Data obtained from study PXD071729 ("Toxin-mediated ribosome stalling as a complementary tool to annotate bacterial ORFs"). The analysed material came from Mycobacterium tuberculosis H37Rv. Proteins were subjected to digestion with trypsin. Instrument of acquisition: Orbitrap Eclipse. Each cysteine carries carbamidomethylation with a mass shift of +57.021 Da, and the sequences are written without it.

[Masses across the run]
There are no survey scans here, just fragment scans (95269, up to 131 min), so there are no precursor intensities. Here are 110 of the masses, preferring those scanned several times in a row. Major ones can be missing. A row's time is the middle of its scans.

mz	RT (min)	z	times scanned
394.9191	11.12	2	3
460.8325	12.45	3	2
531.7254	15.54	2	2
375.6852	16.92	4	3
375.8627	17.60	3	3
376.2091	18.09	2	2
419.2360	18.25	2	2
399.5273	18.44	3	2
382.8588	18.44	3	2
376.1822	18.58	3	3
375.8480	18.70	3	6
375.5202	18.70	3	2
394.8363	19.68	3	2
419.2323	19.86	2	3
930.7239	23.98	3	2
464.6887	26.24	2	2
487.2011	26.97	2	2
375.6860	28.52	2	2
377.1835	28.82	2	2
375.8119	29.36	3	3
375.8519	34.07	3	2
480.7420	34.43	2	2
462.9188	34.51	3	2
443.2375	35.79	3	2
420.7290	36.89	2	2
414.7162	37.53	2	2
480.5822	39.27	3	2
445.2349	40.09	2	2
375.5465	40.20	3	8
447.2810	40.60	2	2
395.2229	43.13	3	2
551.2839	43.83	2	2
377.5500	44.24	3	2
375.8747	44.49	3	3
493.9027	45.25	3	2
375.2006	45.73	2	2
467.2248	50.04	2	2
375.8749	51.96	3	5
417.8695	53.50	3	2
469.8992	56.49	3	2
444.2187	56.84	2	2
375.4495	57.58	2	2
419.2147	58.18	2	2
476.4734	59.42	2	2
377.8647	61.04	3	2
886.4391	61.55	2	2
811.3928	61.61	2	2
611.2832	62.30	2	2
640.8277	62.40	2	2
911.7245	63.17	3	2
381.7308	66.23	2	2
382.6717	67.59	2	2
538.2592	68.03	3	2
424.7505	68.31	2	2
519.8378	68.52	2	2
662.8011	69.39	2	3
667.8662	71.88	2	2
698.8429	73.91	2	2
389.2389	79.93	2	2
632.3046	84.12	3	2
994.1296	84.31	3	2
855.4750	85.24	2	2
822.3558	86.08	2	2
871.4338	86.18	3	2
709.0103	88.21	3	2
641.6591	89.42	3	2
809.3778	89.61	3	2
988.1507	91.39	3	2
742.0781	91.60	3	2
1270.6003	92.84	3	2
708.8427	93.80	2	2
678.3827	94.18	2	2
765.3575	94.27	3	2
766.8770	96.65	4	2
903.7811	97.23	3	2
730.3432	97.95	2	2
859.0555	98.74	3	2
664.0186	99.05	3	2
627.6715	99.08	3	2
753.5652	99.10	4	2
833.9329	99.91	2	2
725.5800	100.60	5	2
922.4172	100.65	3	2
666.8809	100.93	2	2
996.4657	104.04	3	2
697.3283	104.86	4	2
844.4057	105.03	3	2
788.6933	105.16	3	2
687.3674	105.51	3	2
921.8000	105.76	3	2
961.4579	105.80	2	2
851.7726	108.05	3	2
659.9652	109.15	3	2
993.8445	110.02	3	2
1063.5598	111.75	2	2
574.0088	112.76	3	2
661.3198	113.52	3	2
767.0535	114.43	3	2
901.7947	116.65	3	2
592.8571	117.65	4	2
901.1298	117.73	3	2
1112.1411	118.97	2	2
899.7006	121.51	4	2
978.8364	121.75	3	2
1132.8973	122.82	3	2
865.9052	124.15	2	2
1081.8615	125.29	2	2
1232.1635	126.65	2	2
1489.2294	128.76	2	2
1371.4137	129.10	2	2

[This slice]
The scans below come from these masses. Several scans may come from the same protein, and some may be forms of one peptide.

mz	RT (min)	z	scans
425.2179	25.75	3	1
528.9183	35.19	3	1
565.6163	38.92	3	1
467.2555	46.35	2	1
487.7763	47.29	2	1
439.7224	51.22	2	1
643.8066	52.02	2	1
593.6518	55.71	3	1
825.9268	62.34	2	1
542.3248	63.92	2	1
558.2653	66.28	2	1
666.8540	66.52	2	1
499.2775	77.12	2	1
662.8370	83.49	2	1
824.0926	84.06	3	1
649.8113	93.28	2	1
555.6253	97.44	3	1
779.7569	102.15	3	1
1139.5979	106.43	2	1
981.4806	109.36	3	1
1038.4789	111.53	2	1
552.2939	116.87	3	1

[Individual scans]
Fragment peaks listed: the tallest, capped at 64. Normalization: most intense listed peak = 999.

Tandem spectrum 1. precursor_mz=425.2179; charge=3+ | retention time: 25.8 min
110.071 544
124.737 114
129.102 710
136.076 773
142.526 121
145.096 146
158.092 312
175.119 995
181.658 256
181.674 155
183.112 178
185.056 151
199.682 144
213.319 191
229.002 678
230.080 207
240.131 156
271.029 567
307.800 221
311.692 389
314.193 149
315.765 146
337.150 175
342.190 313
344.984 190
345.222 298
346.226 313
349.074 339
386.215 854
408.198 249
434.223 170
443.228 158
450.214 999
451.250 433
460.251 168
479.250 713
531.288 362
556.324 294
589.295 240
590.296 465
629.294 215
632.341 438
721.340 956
Sequence: RANHYTELNR (prob. 0.98)
Interpreted peaks:
175.119: y1
136.076: Imm-Y
479.250: b4
110.071: Imm-H
632.341: y5
531.288: y4
342.190: b3
158.092: y1-NH3
240.131: b4(2+)
314.193: a3

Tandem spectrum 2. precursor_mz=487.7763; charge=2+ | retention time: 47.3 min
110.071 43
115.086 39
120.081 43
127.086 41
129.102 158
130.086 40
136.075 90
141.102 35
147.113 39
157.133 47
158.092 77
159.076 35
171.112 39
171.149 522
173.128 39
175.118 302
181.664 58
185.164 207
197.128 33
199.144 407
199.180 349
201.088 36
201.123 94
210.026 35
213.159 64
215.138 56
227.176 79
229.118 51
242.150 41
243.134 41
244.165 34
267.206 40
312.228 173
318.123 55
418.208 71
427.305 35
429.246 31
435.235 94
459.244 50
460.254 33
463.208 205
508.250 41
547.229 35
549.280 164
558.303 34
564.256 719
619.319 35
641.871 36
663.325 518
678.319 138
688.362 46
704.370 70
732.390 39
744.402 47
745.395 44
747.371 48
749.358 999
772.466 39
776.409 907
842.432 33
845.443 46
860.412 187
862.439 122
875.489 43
Sequence: VVLVTGACR (prob. 0.99)
Interpreted peaks:
776.409: y7
564.256: y5
171.149: a2
663.325: y6
199.144: b2
175.118: y1
185.164: int. VL-CO
463.208: y4
312.228: b3
201.123: int. VT
158.092: y1-NH3
213.159: int. VL
318.123: y2-NH3
173.128: int. VT-CO
547.229: y5-NH3
159.076: int. TG

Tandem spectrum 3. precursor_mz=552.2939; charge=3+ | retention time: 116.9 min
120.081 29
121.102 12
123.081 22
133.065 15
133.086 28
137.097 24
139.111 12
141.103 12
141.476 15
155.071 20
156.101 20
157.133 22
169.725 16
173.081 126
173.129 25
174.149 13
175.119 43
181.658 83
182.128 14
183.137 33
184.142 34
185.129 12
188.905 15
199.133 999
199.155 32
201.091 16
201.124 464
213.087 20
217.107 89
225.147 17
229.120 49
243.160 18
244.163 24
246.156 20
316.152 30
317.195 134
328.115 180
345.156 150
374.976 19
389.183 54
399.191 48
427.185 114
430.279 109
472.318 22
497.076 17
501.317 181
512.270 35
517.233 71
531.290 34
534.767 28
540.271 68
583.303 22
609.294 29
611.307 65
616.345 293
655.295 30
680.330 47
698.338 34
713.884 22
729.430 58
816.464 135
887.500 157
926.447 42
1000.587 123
Sequence: DIPDDVLASLDAIAAR (prob. 0.99)
Interpreted peaks:
201.124: a2
616.345: y6
501.317: y5
328.115: int. PDD
887.500: y9
816.464: y8
317.195: y3
1000.587: y10
427.185: int. PDDV
430.279: y4
540.271: int. PDDVL
611.307: int. PDDVLA
729.430: y7
229.120: b2
175.119: y1
926.447: b9
316.152: int. SLD
655.295: b6
713.884: y14(2+)
246.156: y2

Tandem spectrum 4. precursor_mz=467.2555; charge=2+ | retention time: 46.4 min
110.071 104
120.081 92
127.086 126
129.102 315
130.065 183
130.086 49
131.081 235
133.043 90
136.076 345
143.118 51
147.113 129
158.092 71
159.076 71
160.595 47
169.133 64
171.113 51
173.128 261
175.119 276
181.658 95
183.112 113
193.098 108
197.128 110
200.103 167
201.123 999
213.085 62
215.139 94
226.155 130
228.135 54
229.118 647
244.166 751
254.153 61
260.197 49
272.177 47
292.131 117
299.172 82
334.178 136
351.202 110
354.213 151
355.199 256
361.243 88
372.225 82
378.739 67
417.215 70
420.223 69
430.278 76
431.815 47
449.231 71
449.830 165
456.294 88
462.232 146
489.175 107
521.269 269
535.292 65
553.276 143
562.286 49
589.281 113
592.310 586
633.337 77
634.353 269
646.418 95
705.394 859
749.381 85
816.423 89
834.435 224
Sequence: VELGYQPK (prob. 0.99)
Interpreted peaks:
201.123: a2
705.394: y6
244.166: y2
229.118: b2
592.310: y5
136.076: Imm-Y
129.102: y1-H2O
355.199: y3-NH3
834.435: y7
354.213: y3-H2O
462.232: int. LGYQ
334.178: int. LGY
226.155: y2-H2O
147.113: y1
292.131: int. YQ
816.423: y7-H2O
372.225: y3
535.292: y4
143.118: int. LG-CO
171.113: int. LG
562.286: b5
130.086: y1-NH3

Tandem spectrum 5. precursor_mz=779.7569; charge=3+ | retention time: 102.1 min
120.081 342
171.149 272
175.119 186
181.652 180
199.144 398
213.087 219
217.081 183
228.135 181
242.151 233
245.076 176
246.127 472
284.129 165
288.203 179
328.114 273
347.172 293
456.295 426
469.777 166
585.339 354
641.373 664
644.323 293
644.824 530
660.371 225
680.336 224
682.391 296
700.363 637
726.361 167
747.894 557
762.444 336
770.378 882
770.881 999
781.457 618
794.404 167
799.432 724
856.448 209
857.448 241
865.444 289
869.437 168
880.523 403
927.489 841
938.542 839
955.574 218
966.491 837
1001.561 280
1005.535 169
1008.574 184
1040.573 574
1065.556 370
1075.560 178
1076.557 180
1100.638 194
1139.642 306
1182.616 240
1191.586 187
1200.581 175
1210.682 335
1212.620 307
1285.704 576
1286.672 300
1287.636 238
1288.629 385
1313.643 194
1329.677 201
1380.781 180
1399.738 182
Sequence: RLDTPVVVQFDEPSLPAALGGR (prob. 0.90)
Interpreted peaks:
938.542: y10
641.373: y7
700.363: b12(2+)
781.457: b7
880.523: b8
120.081: Imm-F
682.391: b6
1182.616: y12
242.151: int. ALG
1329.677: y13
175.119: y1
1008.574: b9
1399.738: b12
228.135: int. LGG
469.777: y10(2+)
Looks chimeric with: DETVDLQSAGIAVIQVDEPALR (3+, m/z 780.41): b2 245.076, y2 288.203, y4 456.295, y5 585.339, y7 799.432, y8 927.489, y9 1040.573, y10 1139.642, b12 1200.581, y11 1210.682, y13 1380.781

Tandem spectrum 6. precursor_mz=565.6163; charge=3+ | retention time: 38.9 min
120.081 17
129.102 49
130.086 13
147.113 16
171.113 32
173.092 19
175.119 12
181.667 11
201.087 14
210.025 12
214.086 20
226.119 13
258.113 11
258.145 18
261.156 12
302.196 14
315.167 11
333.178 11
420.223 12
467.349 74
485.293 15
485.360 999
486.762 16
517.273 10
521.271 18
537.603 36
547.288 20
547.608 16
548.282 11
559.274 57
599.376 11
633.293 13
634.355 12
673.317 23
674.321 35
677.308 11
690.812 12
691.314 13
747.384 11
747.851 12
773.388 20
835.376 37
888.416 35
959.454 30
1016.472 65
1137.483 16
Sequence: QPGEDPVARPMPAMAK (prob. 0.80)
Interpreted peaks:
129.102: y1-H2O
486.762: y9(2+)
147.113: y1
130.086: y1-NH3
226.119: b2
420.223: y4
517.273: y5

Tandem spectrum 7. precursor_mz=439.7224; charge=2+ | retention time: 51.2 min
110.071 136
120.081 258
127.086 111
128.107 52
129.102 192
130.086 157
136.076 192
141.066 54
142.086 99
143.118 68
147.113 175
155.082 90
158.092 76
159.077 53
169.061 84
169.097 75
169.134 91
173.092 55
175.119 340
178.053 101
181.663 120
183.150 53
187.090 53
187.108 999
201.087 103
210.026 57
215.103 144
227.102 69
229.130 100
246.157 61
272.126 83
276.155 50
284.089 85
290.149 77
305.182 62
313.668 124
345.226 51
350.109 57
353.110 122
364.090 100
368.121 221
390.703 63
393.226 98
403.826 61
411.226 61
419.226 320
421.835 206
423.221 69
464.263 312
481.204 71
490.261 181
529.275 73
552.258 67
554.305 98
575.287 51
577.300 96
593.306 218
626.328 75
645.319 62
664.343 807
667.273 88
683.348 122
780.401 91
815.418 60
Sequence: DVAEAFAR (prob. 0.99)
Interpreted peaks:
187.108: a2
664.343: y6
175.119: y1
464.263: y4
120.081: Imm-F
593.306: y5
215.103: b2
201.087: int. AE
229.130: y2-NH3
393.226: y3
272.126: int. AEA
290.149: int. AFA
158.092: y1-NH3
246.157: y2
173.092: int. AE-CO

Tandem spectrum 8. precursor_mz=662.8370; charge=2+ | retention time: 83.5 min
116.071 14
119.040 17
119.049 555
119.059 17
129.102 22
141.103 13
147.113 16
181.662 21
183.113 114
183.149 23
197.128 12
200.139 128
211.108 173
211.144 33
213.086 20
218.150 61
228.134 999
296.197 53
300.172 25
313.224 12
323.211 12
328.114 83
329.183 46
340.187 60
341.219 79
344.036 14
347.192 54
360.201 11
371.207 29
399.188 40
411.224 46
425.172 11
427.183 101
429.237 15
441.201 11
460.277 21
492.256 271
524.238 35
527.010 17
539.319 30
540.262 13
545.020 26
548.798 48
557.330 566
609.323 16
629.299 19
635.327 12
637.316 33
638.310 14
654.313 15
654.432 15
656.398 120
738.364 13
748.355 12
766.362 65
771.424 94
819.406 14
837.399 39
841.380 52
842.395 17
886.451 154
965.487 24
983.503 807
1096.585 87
Sequence: LWALPDGPDGQR (prob. 0.90)
Interpreted peaks:
841.380: y8
371.207: b3
300.172: b2
965.487: b9
629.299: y6
654.313: prec-NH3(2+)
360.201: y3
Looks chimeric with: LNLPDDVPIEAK (2+, m/z 662.36): y1 147.113, y2 218.150, b2 228.134, b3 341.219, y3 347.192, y4 460.277, y5 557.330, y6 656.398, y7 771.424, y8 886.451, y9 983.503, y10 1096.585

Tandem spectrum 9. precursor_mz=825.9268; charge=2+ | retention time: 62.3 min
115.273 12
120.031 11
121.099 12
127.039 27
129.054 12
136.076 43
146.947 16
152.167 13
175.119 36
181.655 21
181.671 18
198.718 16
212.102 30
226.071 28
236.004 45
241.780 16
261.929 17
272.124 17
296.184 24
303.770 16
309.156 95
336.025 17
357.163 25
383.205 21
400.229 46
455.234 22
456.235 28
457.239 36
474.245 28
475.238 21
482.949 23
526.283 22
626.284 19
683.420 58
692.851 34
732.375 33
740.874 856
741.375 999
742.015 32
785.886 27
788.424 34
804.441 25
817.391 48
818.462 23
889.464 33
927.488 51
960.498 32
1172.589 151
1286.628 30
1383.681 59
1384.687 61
Sequence: GLPPNPDATSTSLPGAR (prob. 0.99)
Interpreted peaks:
741.375: y15(2+) 13C
740.874: y15(2+)
1172.589: y12
309.156: int. PPN
1384.687: y14 13C
1383.681: y14
400.229: y4
175.119: y1
788.424: y8
889.464: y9
960.498: y10
1286.628: y13
383.205: y4-NH3

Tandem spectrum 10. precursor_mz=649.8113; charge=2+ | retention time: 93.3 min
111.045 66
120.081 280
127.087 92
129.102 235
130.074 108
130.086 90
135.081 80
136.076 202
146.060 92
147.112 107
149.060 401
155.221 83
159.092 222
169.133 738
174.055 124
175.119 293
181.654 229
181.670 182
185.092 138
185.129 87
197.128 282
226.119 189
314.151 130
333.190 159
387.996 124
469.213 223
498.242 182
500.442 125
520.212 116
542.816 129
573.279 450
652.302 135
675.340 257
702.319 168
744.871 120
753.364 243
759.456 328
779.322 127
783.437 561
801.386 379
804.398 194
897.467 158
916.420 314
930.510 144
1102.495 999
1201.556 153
Sequence: PVWDVEPWDR (prob. 0.99)
Interpreted peaks:
1102.495: y8
169.133: a2
573.279: y4
801.386: y6
916.420: y7
175.119: y1
197.128: b2
159.092: Imm-W
498.242: b4
702.319: y5
1201.556: y9

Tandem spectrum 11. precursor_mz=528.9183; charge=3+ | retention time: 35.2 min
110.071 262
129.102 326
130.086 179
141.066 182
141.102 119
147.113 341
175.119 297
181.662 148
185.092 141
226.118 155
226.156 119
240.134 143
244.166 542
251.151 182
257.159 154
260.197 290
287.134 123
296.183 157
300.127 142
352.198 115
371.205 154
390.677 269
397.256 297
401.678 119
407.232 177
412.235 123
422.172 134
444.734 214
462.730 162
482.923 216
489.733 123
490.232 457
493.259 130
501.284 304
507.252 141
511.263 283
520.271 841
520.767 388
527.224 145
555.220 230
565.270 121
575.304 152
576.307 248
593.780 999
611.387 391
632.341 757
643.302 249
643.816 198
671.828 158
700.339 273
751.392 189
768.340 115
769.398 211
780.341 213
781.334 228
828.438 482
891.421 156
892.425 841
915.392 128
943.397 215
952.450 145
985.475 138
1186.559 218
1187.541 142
Sequence: GGAGGVGGSSEHPQYPK (prob. 0.99)
Interpreted peaks:
593.780: y11(2+)
632.341: y5
244.166: y2
147.113: y1
129.102: y1-H2O
700.339: y14(2+)
110.071: Imm-H
643.302: y12(2+)
1186.559: y11
769.398: y6
130.086: y1-NH3
407.232: y3
671.828: y13(2+)
300.127: b5
985.475: y8
565.270: y10(2+)
226.156: y2-H2O
Looks chimeric with: QTGCTIHLK (2+, m/z 529.28): y2 260.197, b3 287.134, y3 397.256, y5 611.387, y7 828.438

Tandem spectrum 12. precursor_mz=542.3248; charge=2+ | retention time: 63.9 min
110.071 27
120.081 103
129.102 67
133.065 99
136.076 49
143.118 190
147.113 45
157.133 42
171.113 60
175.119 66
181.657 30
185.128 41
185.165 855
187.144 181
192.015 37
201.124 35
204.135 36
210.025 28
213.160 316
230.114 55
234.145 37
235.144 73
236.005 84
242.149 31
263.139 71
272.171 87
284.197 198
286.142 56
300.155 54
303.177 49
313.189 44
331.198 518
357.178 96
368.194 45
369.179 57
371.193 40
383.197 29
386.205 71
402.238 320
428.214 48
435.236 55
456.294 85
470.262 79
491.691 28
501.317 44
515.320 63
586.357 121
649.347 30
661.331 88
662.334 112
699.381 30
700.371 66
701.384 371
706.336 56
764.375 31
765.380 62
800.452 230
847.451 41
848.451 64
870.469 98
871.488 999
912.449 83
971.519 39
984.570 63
Sequence: VIAVDAIAPSK (prob. 0.99)
Interpreted peaks:
871.488: y9
185.165: a2
331.198: y3
701.384: y7
402.238: y4
213.160: b2
800.452: y8
284.197: b3
143.118: int. AV-CO
586.357: y6
357.178: int. AVDA
129.102: y1-H2O
515.320: y5
984.570: y10
171.113: int. AV
286.142: int. AVD
300.155: int. DAI
147.113: y1
313.189: y3-H2O
157.133: int. IA-CO
185.128: int. IA
371.193: int. DAIA
234.145: y2

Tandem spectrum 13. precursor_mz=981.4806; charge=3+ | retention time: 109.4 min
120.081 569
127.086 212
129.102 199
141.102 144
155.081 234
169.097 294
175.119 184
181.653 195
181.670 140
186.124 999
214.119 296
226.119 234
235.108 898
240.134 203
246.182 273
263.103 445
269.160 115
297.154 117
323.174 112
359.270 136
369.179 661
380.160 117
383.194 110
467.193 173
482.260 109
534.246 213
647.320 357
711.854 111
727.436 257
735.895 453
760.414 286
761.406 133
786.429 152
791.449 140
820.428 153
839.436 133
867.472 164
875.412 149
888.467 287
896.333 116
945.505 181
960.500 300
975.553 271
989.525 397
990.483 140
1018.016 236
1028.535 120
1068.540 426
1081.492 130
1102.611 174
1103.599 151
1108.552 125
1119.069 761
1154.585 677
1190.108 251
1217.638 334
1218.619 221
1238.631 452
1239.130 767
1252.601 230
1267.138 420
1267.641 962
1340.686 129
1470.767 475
Sequence: DFFGPAATTDWYRPVAGDFTPAAEIVK (prob. 0.99)
Interpreted peaks:
1267.641: y24(2+) 13C
235.108: a2
1239.130: y23(2+) 13C
1119.069: y20(2+)
1154.585: y21(2+)
369.179: int. PAAE
120.081: Imm-F
1238.631: y23(2+)
263.103: b2
1068.540: y19(2+)
1267.138: y24(2+)
960.500: y17(2+)
246.182: y2
975.553: y9
727.436: y7
1190.108: y22(2+)
1018.016: y18(2+)
226.119: int. GPA
1218.619: y12
240.134: int. PAA
129.102: y1-H2O
467.193: b4
867.472: y16(2+)
359.270: y3
1340.686: y25(2+)
297.154: int. GPAA
482.260: int. PAAEI

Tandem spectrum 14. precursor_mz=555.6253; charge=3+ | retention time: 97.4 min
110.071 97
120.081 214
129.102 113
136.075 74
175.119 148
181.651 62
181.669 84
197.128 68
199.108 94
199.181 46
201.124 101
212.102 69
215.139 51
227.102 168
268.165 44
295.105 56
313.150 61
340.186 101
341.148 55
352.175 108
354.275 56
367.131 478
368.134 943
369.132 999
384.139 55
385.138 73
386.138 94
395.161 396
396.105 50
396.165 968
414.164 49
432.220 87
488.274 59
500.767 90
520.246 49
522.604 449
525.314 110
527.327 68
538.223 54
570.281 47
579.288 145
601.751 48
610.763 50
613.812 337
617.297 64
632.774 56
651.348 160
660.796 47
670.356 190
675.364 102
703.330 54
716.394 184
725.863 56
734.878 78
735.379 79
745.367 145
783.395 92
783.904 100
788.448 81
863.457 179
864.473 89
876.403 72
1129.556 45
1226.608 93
Sequence: VPELPEHFAEELVR (prob. 0.99)
Interpreted peaks:
522.604: y13(3+)
613.812: y10(2+)
120.081: Imm-F
670.356: y11(2+)
716.394: y6
863.457: y7
175.119: y1
783.904: y13(2+) 13C
110.071: Imm-H
1226.608: y10
783.395: y13(2+)
500.767: y8(2+)
735.379: y12(2+) 13C
734.878: y12(2+)
197.128: b2
725.863: y12-H2O(2+)
1129.556: y9

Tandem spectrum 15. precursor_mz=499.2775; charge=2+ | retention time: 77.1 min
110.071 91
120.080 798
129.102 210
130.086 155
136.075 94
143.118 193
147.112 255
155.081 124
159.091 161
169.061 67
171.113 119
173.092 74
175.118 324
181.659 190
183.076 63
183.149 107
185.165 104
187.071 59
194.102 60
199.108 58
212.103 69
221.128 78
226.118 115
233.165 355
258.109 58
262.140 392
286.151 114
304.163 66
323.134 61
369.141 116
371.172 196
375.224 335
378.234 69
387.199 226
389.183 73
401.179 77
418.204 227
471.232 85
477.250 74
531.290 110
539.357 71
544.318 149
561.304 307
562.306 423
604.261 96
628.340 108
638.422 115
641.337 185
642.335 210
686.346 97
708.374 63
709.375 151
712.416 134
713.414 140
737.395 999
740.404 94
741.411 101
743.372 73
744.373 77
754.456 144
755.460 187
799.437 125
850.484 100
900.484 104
Sequence: FLGGYLTAR (prob. 0.90)
Interpreted peaks:
737.395: y7
120.080: Imm-F
233.165: a2
175.118: y1
850.484: y8
136.075: Imm-Y
Looks chimeric with: RADQLGVPLAQIGR (3+, m/z 498.62): b4 471.232, y5 544.318, b6 641.337, b7 740.404, y7 754.456

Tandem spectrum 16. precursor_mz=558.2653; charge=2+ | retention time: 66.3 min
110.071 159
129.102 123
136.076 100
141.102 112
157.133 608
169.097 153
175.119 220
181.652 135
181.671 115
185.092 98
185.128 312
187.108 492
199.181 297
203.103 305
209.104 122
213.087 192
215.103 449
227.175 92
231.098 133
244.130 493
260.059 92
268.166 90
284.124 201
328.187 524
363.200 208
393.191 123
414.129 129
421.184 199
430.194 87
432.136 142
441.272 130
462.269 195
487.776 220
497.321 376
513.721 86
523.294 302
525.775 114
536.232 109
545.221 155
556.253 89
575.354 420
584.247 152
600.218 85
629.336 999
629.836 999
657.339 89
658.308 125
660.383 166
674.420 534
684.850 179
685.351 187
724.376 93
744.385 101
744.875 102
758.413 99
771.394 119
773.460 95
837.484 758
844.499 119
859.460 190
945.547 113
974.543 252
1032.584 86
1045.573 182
Sequence: DVLLGSGDDPAG (prob. 0.90)
Interpreted peaks:
328.187: b3
244.130: y3
187.108: a2
215.103: b2
441.272: b4
600.218: y7-H2O
Looks chimeric with: LATEPDAHYVLVSTR (3+, m/z 557.96): y1 175.119, b2 185.128, y3 363.200, y4 462.269, y5 575.354, y6 674.420, y7 837.484, y8 974.543, y9 1045.573

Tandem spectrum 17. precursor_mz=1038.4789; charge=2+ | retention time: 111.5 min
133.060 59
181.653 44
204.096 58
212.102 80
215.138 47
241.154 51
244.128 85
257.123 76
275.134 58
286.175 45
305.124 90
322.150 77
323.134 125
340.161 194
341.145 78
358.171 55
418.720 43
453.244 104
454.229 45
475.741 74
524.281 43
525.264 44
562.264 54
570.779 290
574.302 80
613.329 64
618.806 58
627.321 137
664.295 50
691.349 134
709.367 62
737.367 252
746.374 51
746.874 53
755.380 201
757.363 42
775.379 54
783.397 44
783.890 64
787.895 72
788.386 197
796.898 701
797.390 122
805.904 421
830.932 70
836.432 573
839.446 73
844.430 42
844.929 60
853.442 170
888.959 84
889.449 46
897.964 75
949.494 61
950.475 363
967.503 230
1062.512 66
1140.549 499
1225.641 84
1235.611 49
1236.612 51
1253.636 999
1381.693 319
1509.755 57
Sequence: unassigned

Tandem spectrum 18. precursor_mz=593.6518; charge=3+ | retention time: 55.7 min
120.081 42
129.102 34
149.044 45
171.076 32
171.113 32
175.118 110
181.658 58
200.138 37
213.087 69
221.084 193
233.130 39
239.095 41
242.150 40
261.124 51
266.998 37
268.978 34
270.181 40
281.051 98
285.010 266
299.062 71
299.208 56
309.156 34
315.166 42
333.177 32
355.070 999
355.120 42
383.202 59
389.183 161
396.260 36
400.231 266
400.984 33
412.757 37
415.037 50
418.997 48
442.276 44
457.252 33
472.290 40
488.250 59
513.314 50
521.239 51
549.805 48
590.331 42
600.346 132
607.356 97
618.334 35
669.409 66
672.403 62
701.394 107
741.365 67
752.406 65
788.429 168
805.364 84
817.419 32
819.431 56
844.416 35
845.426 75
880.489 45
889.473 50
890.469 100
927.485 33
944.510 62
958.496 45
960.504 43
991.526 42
Against scan 9, this peptide measures about 128.09 Da heavier. Recurring here: that scan's y1, y4, y8, y9 and y10.
Sequence: KGLPPNPDATSTSLPGAR (prob. 0.99)
Interpreted peaks:
400.231: y4
788.429: y8
600.346: y6
175.118: y1
701.394: y7
890.469: b9
607.356: b6
383.202: y4-NH3
299.208: b3
819.431: b8
521.239: int. PPNPD
513.314: y5
889.473: y9
960.504: y10
991.526: b10
590.331: b6-NH3
396.260: b4
309.156: int. PPN
817.419: y17-NH3(2+)

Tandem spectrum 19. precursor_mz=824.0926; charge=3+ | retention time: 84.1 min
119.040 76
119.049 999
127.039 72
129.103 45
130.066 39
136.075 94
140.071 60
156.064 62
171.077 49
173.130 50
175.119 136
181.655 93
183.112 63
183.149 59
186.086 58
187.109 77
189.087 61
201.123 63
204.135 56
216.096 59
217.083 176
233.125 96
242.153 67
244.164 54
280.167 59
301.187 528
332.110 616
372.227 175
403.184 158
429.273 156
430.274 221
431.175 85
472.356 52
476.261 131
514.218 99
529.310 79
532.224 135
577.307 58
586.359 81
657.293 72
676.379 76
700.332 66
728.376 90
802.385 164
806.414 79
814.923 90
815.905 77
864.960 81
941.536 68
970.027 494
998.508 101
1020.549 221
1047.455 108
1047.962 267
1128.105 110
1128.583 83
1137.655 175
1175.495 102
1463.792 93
Sequence: TDDVTPLGAHPNDPVGQGITIAPGK (prob. 0.99)
Interpreted peaks:
332.110: b3
301.187: y3
970.027: y20(2+)
1020.549: y21(2+)
217.083: b2
372.227: y4
1137.655: y12
403.184: a4
532.224: b5
476.261: int. PLGAH
514.218: b5-H2O
1463.792: y15
431.175: b4
864.960: y18(2+)
586.359: y6
187.109: y2-NH3
941.536: y10
201.123: int. VT
183.112: int. VT-H2O
189.087: a2
186.086: int. GQ
204.135: y2
173.130: int. VT-CO
129.103: y1-H2O

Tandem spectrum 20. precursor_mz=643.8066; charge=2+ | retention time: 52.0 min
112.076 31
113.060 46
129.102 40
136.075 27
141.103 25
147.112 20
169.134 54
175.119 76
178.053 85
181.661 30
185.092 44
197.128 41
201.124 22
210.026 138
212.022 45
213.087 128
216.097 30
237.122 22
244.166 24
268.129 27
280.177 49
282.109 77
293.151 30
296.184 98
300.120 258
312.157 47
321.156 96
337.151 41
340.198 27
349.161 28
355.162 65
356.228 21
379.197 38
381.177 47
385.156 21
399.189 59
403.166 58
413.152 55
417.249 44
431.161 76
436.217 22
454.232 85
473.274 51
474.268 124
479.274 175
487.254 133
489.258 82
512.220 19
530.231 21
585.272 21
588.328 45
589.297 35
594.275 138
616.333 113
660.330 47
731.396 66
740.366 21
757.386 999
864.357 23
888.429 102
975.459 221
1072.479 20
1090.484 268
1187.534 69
Sequence: VPDSMPADAVER (prob. 0.99)
Interpreted peaks:
757.386: y7
1090.484: y10
300.120: int. PDS
975.459: y9
594.275: y11(2+)
213.087: int. PD
474.268: y4
888.429: y8
454.232: int. PADAV
282.109: int. PDS-H2O
431.161: int. PDSM
175.119: y1
1187.534: y11
355.162: int. PADA
399.189: b4
169.134: a2
312.157: b3
381.177: b4-H2O
660.330: y6
185.092: int. PD-CO
197.128: b2
379.197: y7(2+)
589.297: y5
585.272: y11-H2O(2+)
530.231: b5
740.366: y7-NH3
1072.479: y10-H2O
512.220: b5-H2O

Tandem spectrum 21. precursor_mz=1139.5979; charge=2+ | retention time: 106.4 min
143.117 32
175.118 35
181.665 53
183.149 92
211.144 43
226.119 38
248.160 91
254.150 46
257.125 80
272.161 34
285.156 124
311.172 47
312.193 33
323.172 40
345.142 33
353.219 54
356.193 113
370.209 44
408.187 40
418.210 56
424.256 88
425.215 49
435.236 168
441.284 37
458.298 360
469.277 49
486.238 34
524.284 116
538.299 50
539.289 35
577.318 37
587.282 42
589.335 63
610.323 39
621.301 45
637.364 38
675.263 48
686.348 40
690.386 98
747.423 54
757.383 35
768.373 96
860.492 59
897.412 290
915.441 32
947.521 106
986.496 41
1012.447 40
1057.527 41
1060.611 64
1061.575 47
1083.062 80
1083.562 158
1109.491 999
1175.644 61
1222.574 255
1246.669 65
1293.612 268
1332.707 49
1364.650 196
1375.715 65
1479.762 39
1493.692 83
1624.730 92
Sequence: LPPQYTVFGTIQADGLTTLDK (prob. 0.90)
Interpreted peaks:
1083.562: y20(2+) 13C
183.149: a2
1083.062: y20(2+)
747.423: y7
1332.707: y13
211.144: b2
986.496: b9-NH3
1479.762: y14
577.318: y5
Looks chimeric with: VGQALSVMEAAIPDEFGEPYR (2+, m/z 1140.05): y1 175.118, b3 285.156, b4 356.193, y3 435.236, b5 469.277, y5 621.301, y7 897.412, b11 1057.527, y9 1109.491, y10 1222.574, y11 1293.612, y12 1364.650, y13 1493.692, y14 1624.730

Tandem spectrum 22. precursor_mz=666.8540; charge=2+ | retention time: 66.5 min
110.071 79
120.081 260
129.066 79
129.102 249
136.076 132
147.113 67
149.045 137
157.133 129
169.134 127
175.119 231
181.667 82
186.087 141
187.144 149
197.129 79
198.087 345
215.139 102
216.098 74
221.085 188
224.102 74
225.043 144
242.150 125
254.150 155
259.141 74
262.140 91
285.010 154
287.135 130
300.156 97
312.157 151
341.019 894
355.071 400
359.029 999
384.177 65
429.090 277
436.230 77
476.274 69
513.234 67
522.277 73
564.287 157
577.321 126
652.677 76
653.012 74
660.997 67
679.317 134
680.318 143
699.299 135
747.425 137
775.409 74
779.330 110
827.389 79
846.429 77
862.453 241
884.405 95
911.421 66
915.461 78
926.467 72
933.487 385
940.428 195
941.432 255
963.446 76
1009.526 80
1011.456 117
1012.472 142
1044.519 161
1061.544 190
Sequence: GTIQADGLTTLDK (prob. 0.99)
Interpreted peaks:
933.487: y9
129.102: y1-H2O
862.453: y8
1061.544: y10
1044.519: y10-NH3
254.150: b3-H2O
747.425: y7
577.321: y5
262.140: y2
522.277: y10-H2O(2+)
476.274: y4
147.113: y1

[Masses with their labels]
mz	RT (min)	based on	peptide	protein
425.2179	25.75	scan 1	RANHYTELNR	Rv0501
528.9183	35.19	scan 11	GGAGGVGGSSEHPQYPK	Rv0501
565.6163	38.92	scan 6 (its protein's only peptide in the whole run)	QPGEDPVARPMPAMAK (uncertain)	Uncharacterized protein (A0A916P9N0), if the peptide is right (rests on one peptide)
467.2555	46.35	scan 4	VELGYQPK	Rv0501
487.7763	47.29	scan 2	VVLVTGACR	Rv0501
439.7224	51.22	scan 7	DVAEAFAR	Cobalamin-independent methionine synthase MetE C-terminal/archaeal domain-containing protein (I6YAW3)
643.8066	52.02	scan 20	VPDSMPADAVER	Possible muconolactone isomerase (O07243)
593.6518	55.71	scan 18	KGLPPNPDATSTSLPGAR	dapB
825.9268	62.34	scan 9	GLPPNPDATSTSLPGAR	dapB
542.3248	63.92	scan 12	VIAVDAIAPSK	Rv0501
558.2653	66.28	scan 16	DVLLGSGDDPAG	Conserved protein (O06241)
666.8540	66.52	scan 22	GTIQADGLTTLDK	ppiB
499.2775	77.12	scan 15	FLGGYLTAR	Rv0501
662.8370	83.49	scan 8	LWALPDGPDGQR	Possible muconolactone isomerase (O07243)
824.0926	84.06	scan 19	TDDVTPLGAHPNDPVGQGITIAPGK	Possible muconolactone isomerase (O07243)
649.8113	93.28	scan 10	PVWDVEPWDR	hsp
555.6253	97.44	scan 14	VPELPEHFAEELVR	AAA+ ATPase domain-containing protein (P71922)
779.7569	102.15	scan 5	RLDTPVVVQFDEPSLPAALGGR	Cobalamin-independent methionine synthase MetE C-terminal/archaeal domain-containing protein (I6YAW3)
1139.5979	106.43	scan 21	LPPQYTVFGTIQADGLTTLDK	ppiB
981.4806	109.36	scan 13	DFFGPAATTDWYRPVAGDFTPAAEIVK	hsp
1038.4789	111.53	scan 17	unknown	-
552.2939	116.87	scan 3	DIPDDVLASLDAIAAR	vapB2

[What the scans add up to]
- Scans 1, 2, 4, 11, 12 and 15: 6 peptides of Uncharacterized protein Rv0501 (Rv0501, P9WKT3). These scans cover residues 8-42, 52-62, 290-299 and 318-325 of its 376 residues.
- Scans 5 and 7: 2 peptides of Cobalamin-independent methionine synthase MetE C-terminal/archaeal domain-containing protein (Rv3015c, I6YAW3). These scans cover residues 158-179 and 325-332 of its 337 residues.
- Scans 8, 19 and 20: 3 peptides of Possible muconolactone isomerase (Rv0316, O07243). These scans cover residues 11-22, 81-105 and 149-160 of its 204 residues.
- Scans 9 and 18: 2 peptides of 4-hydroxy-tetrahydrodipicolinate reductase (dapB, P9WP23). These scans cover residues 156-173 of its 245 residues.
- Scans 10 and 13: 2 peptides of Heat shock protein Hsp (Heat-stress-induced ribosome-binding protein A) (hsp, O53673). These scans cover residues 10-19 and 23-49 of its 159 residues.
- Scans 21 and 22: 2 peptides of Probable peptidyl-prolyl cis-trans isomerase B (ppiB, P9WHW1). These scans cover residues 261-281 of its 308 residues.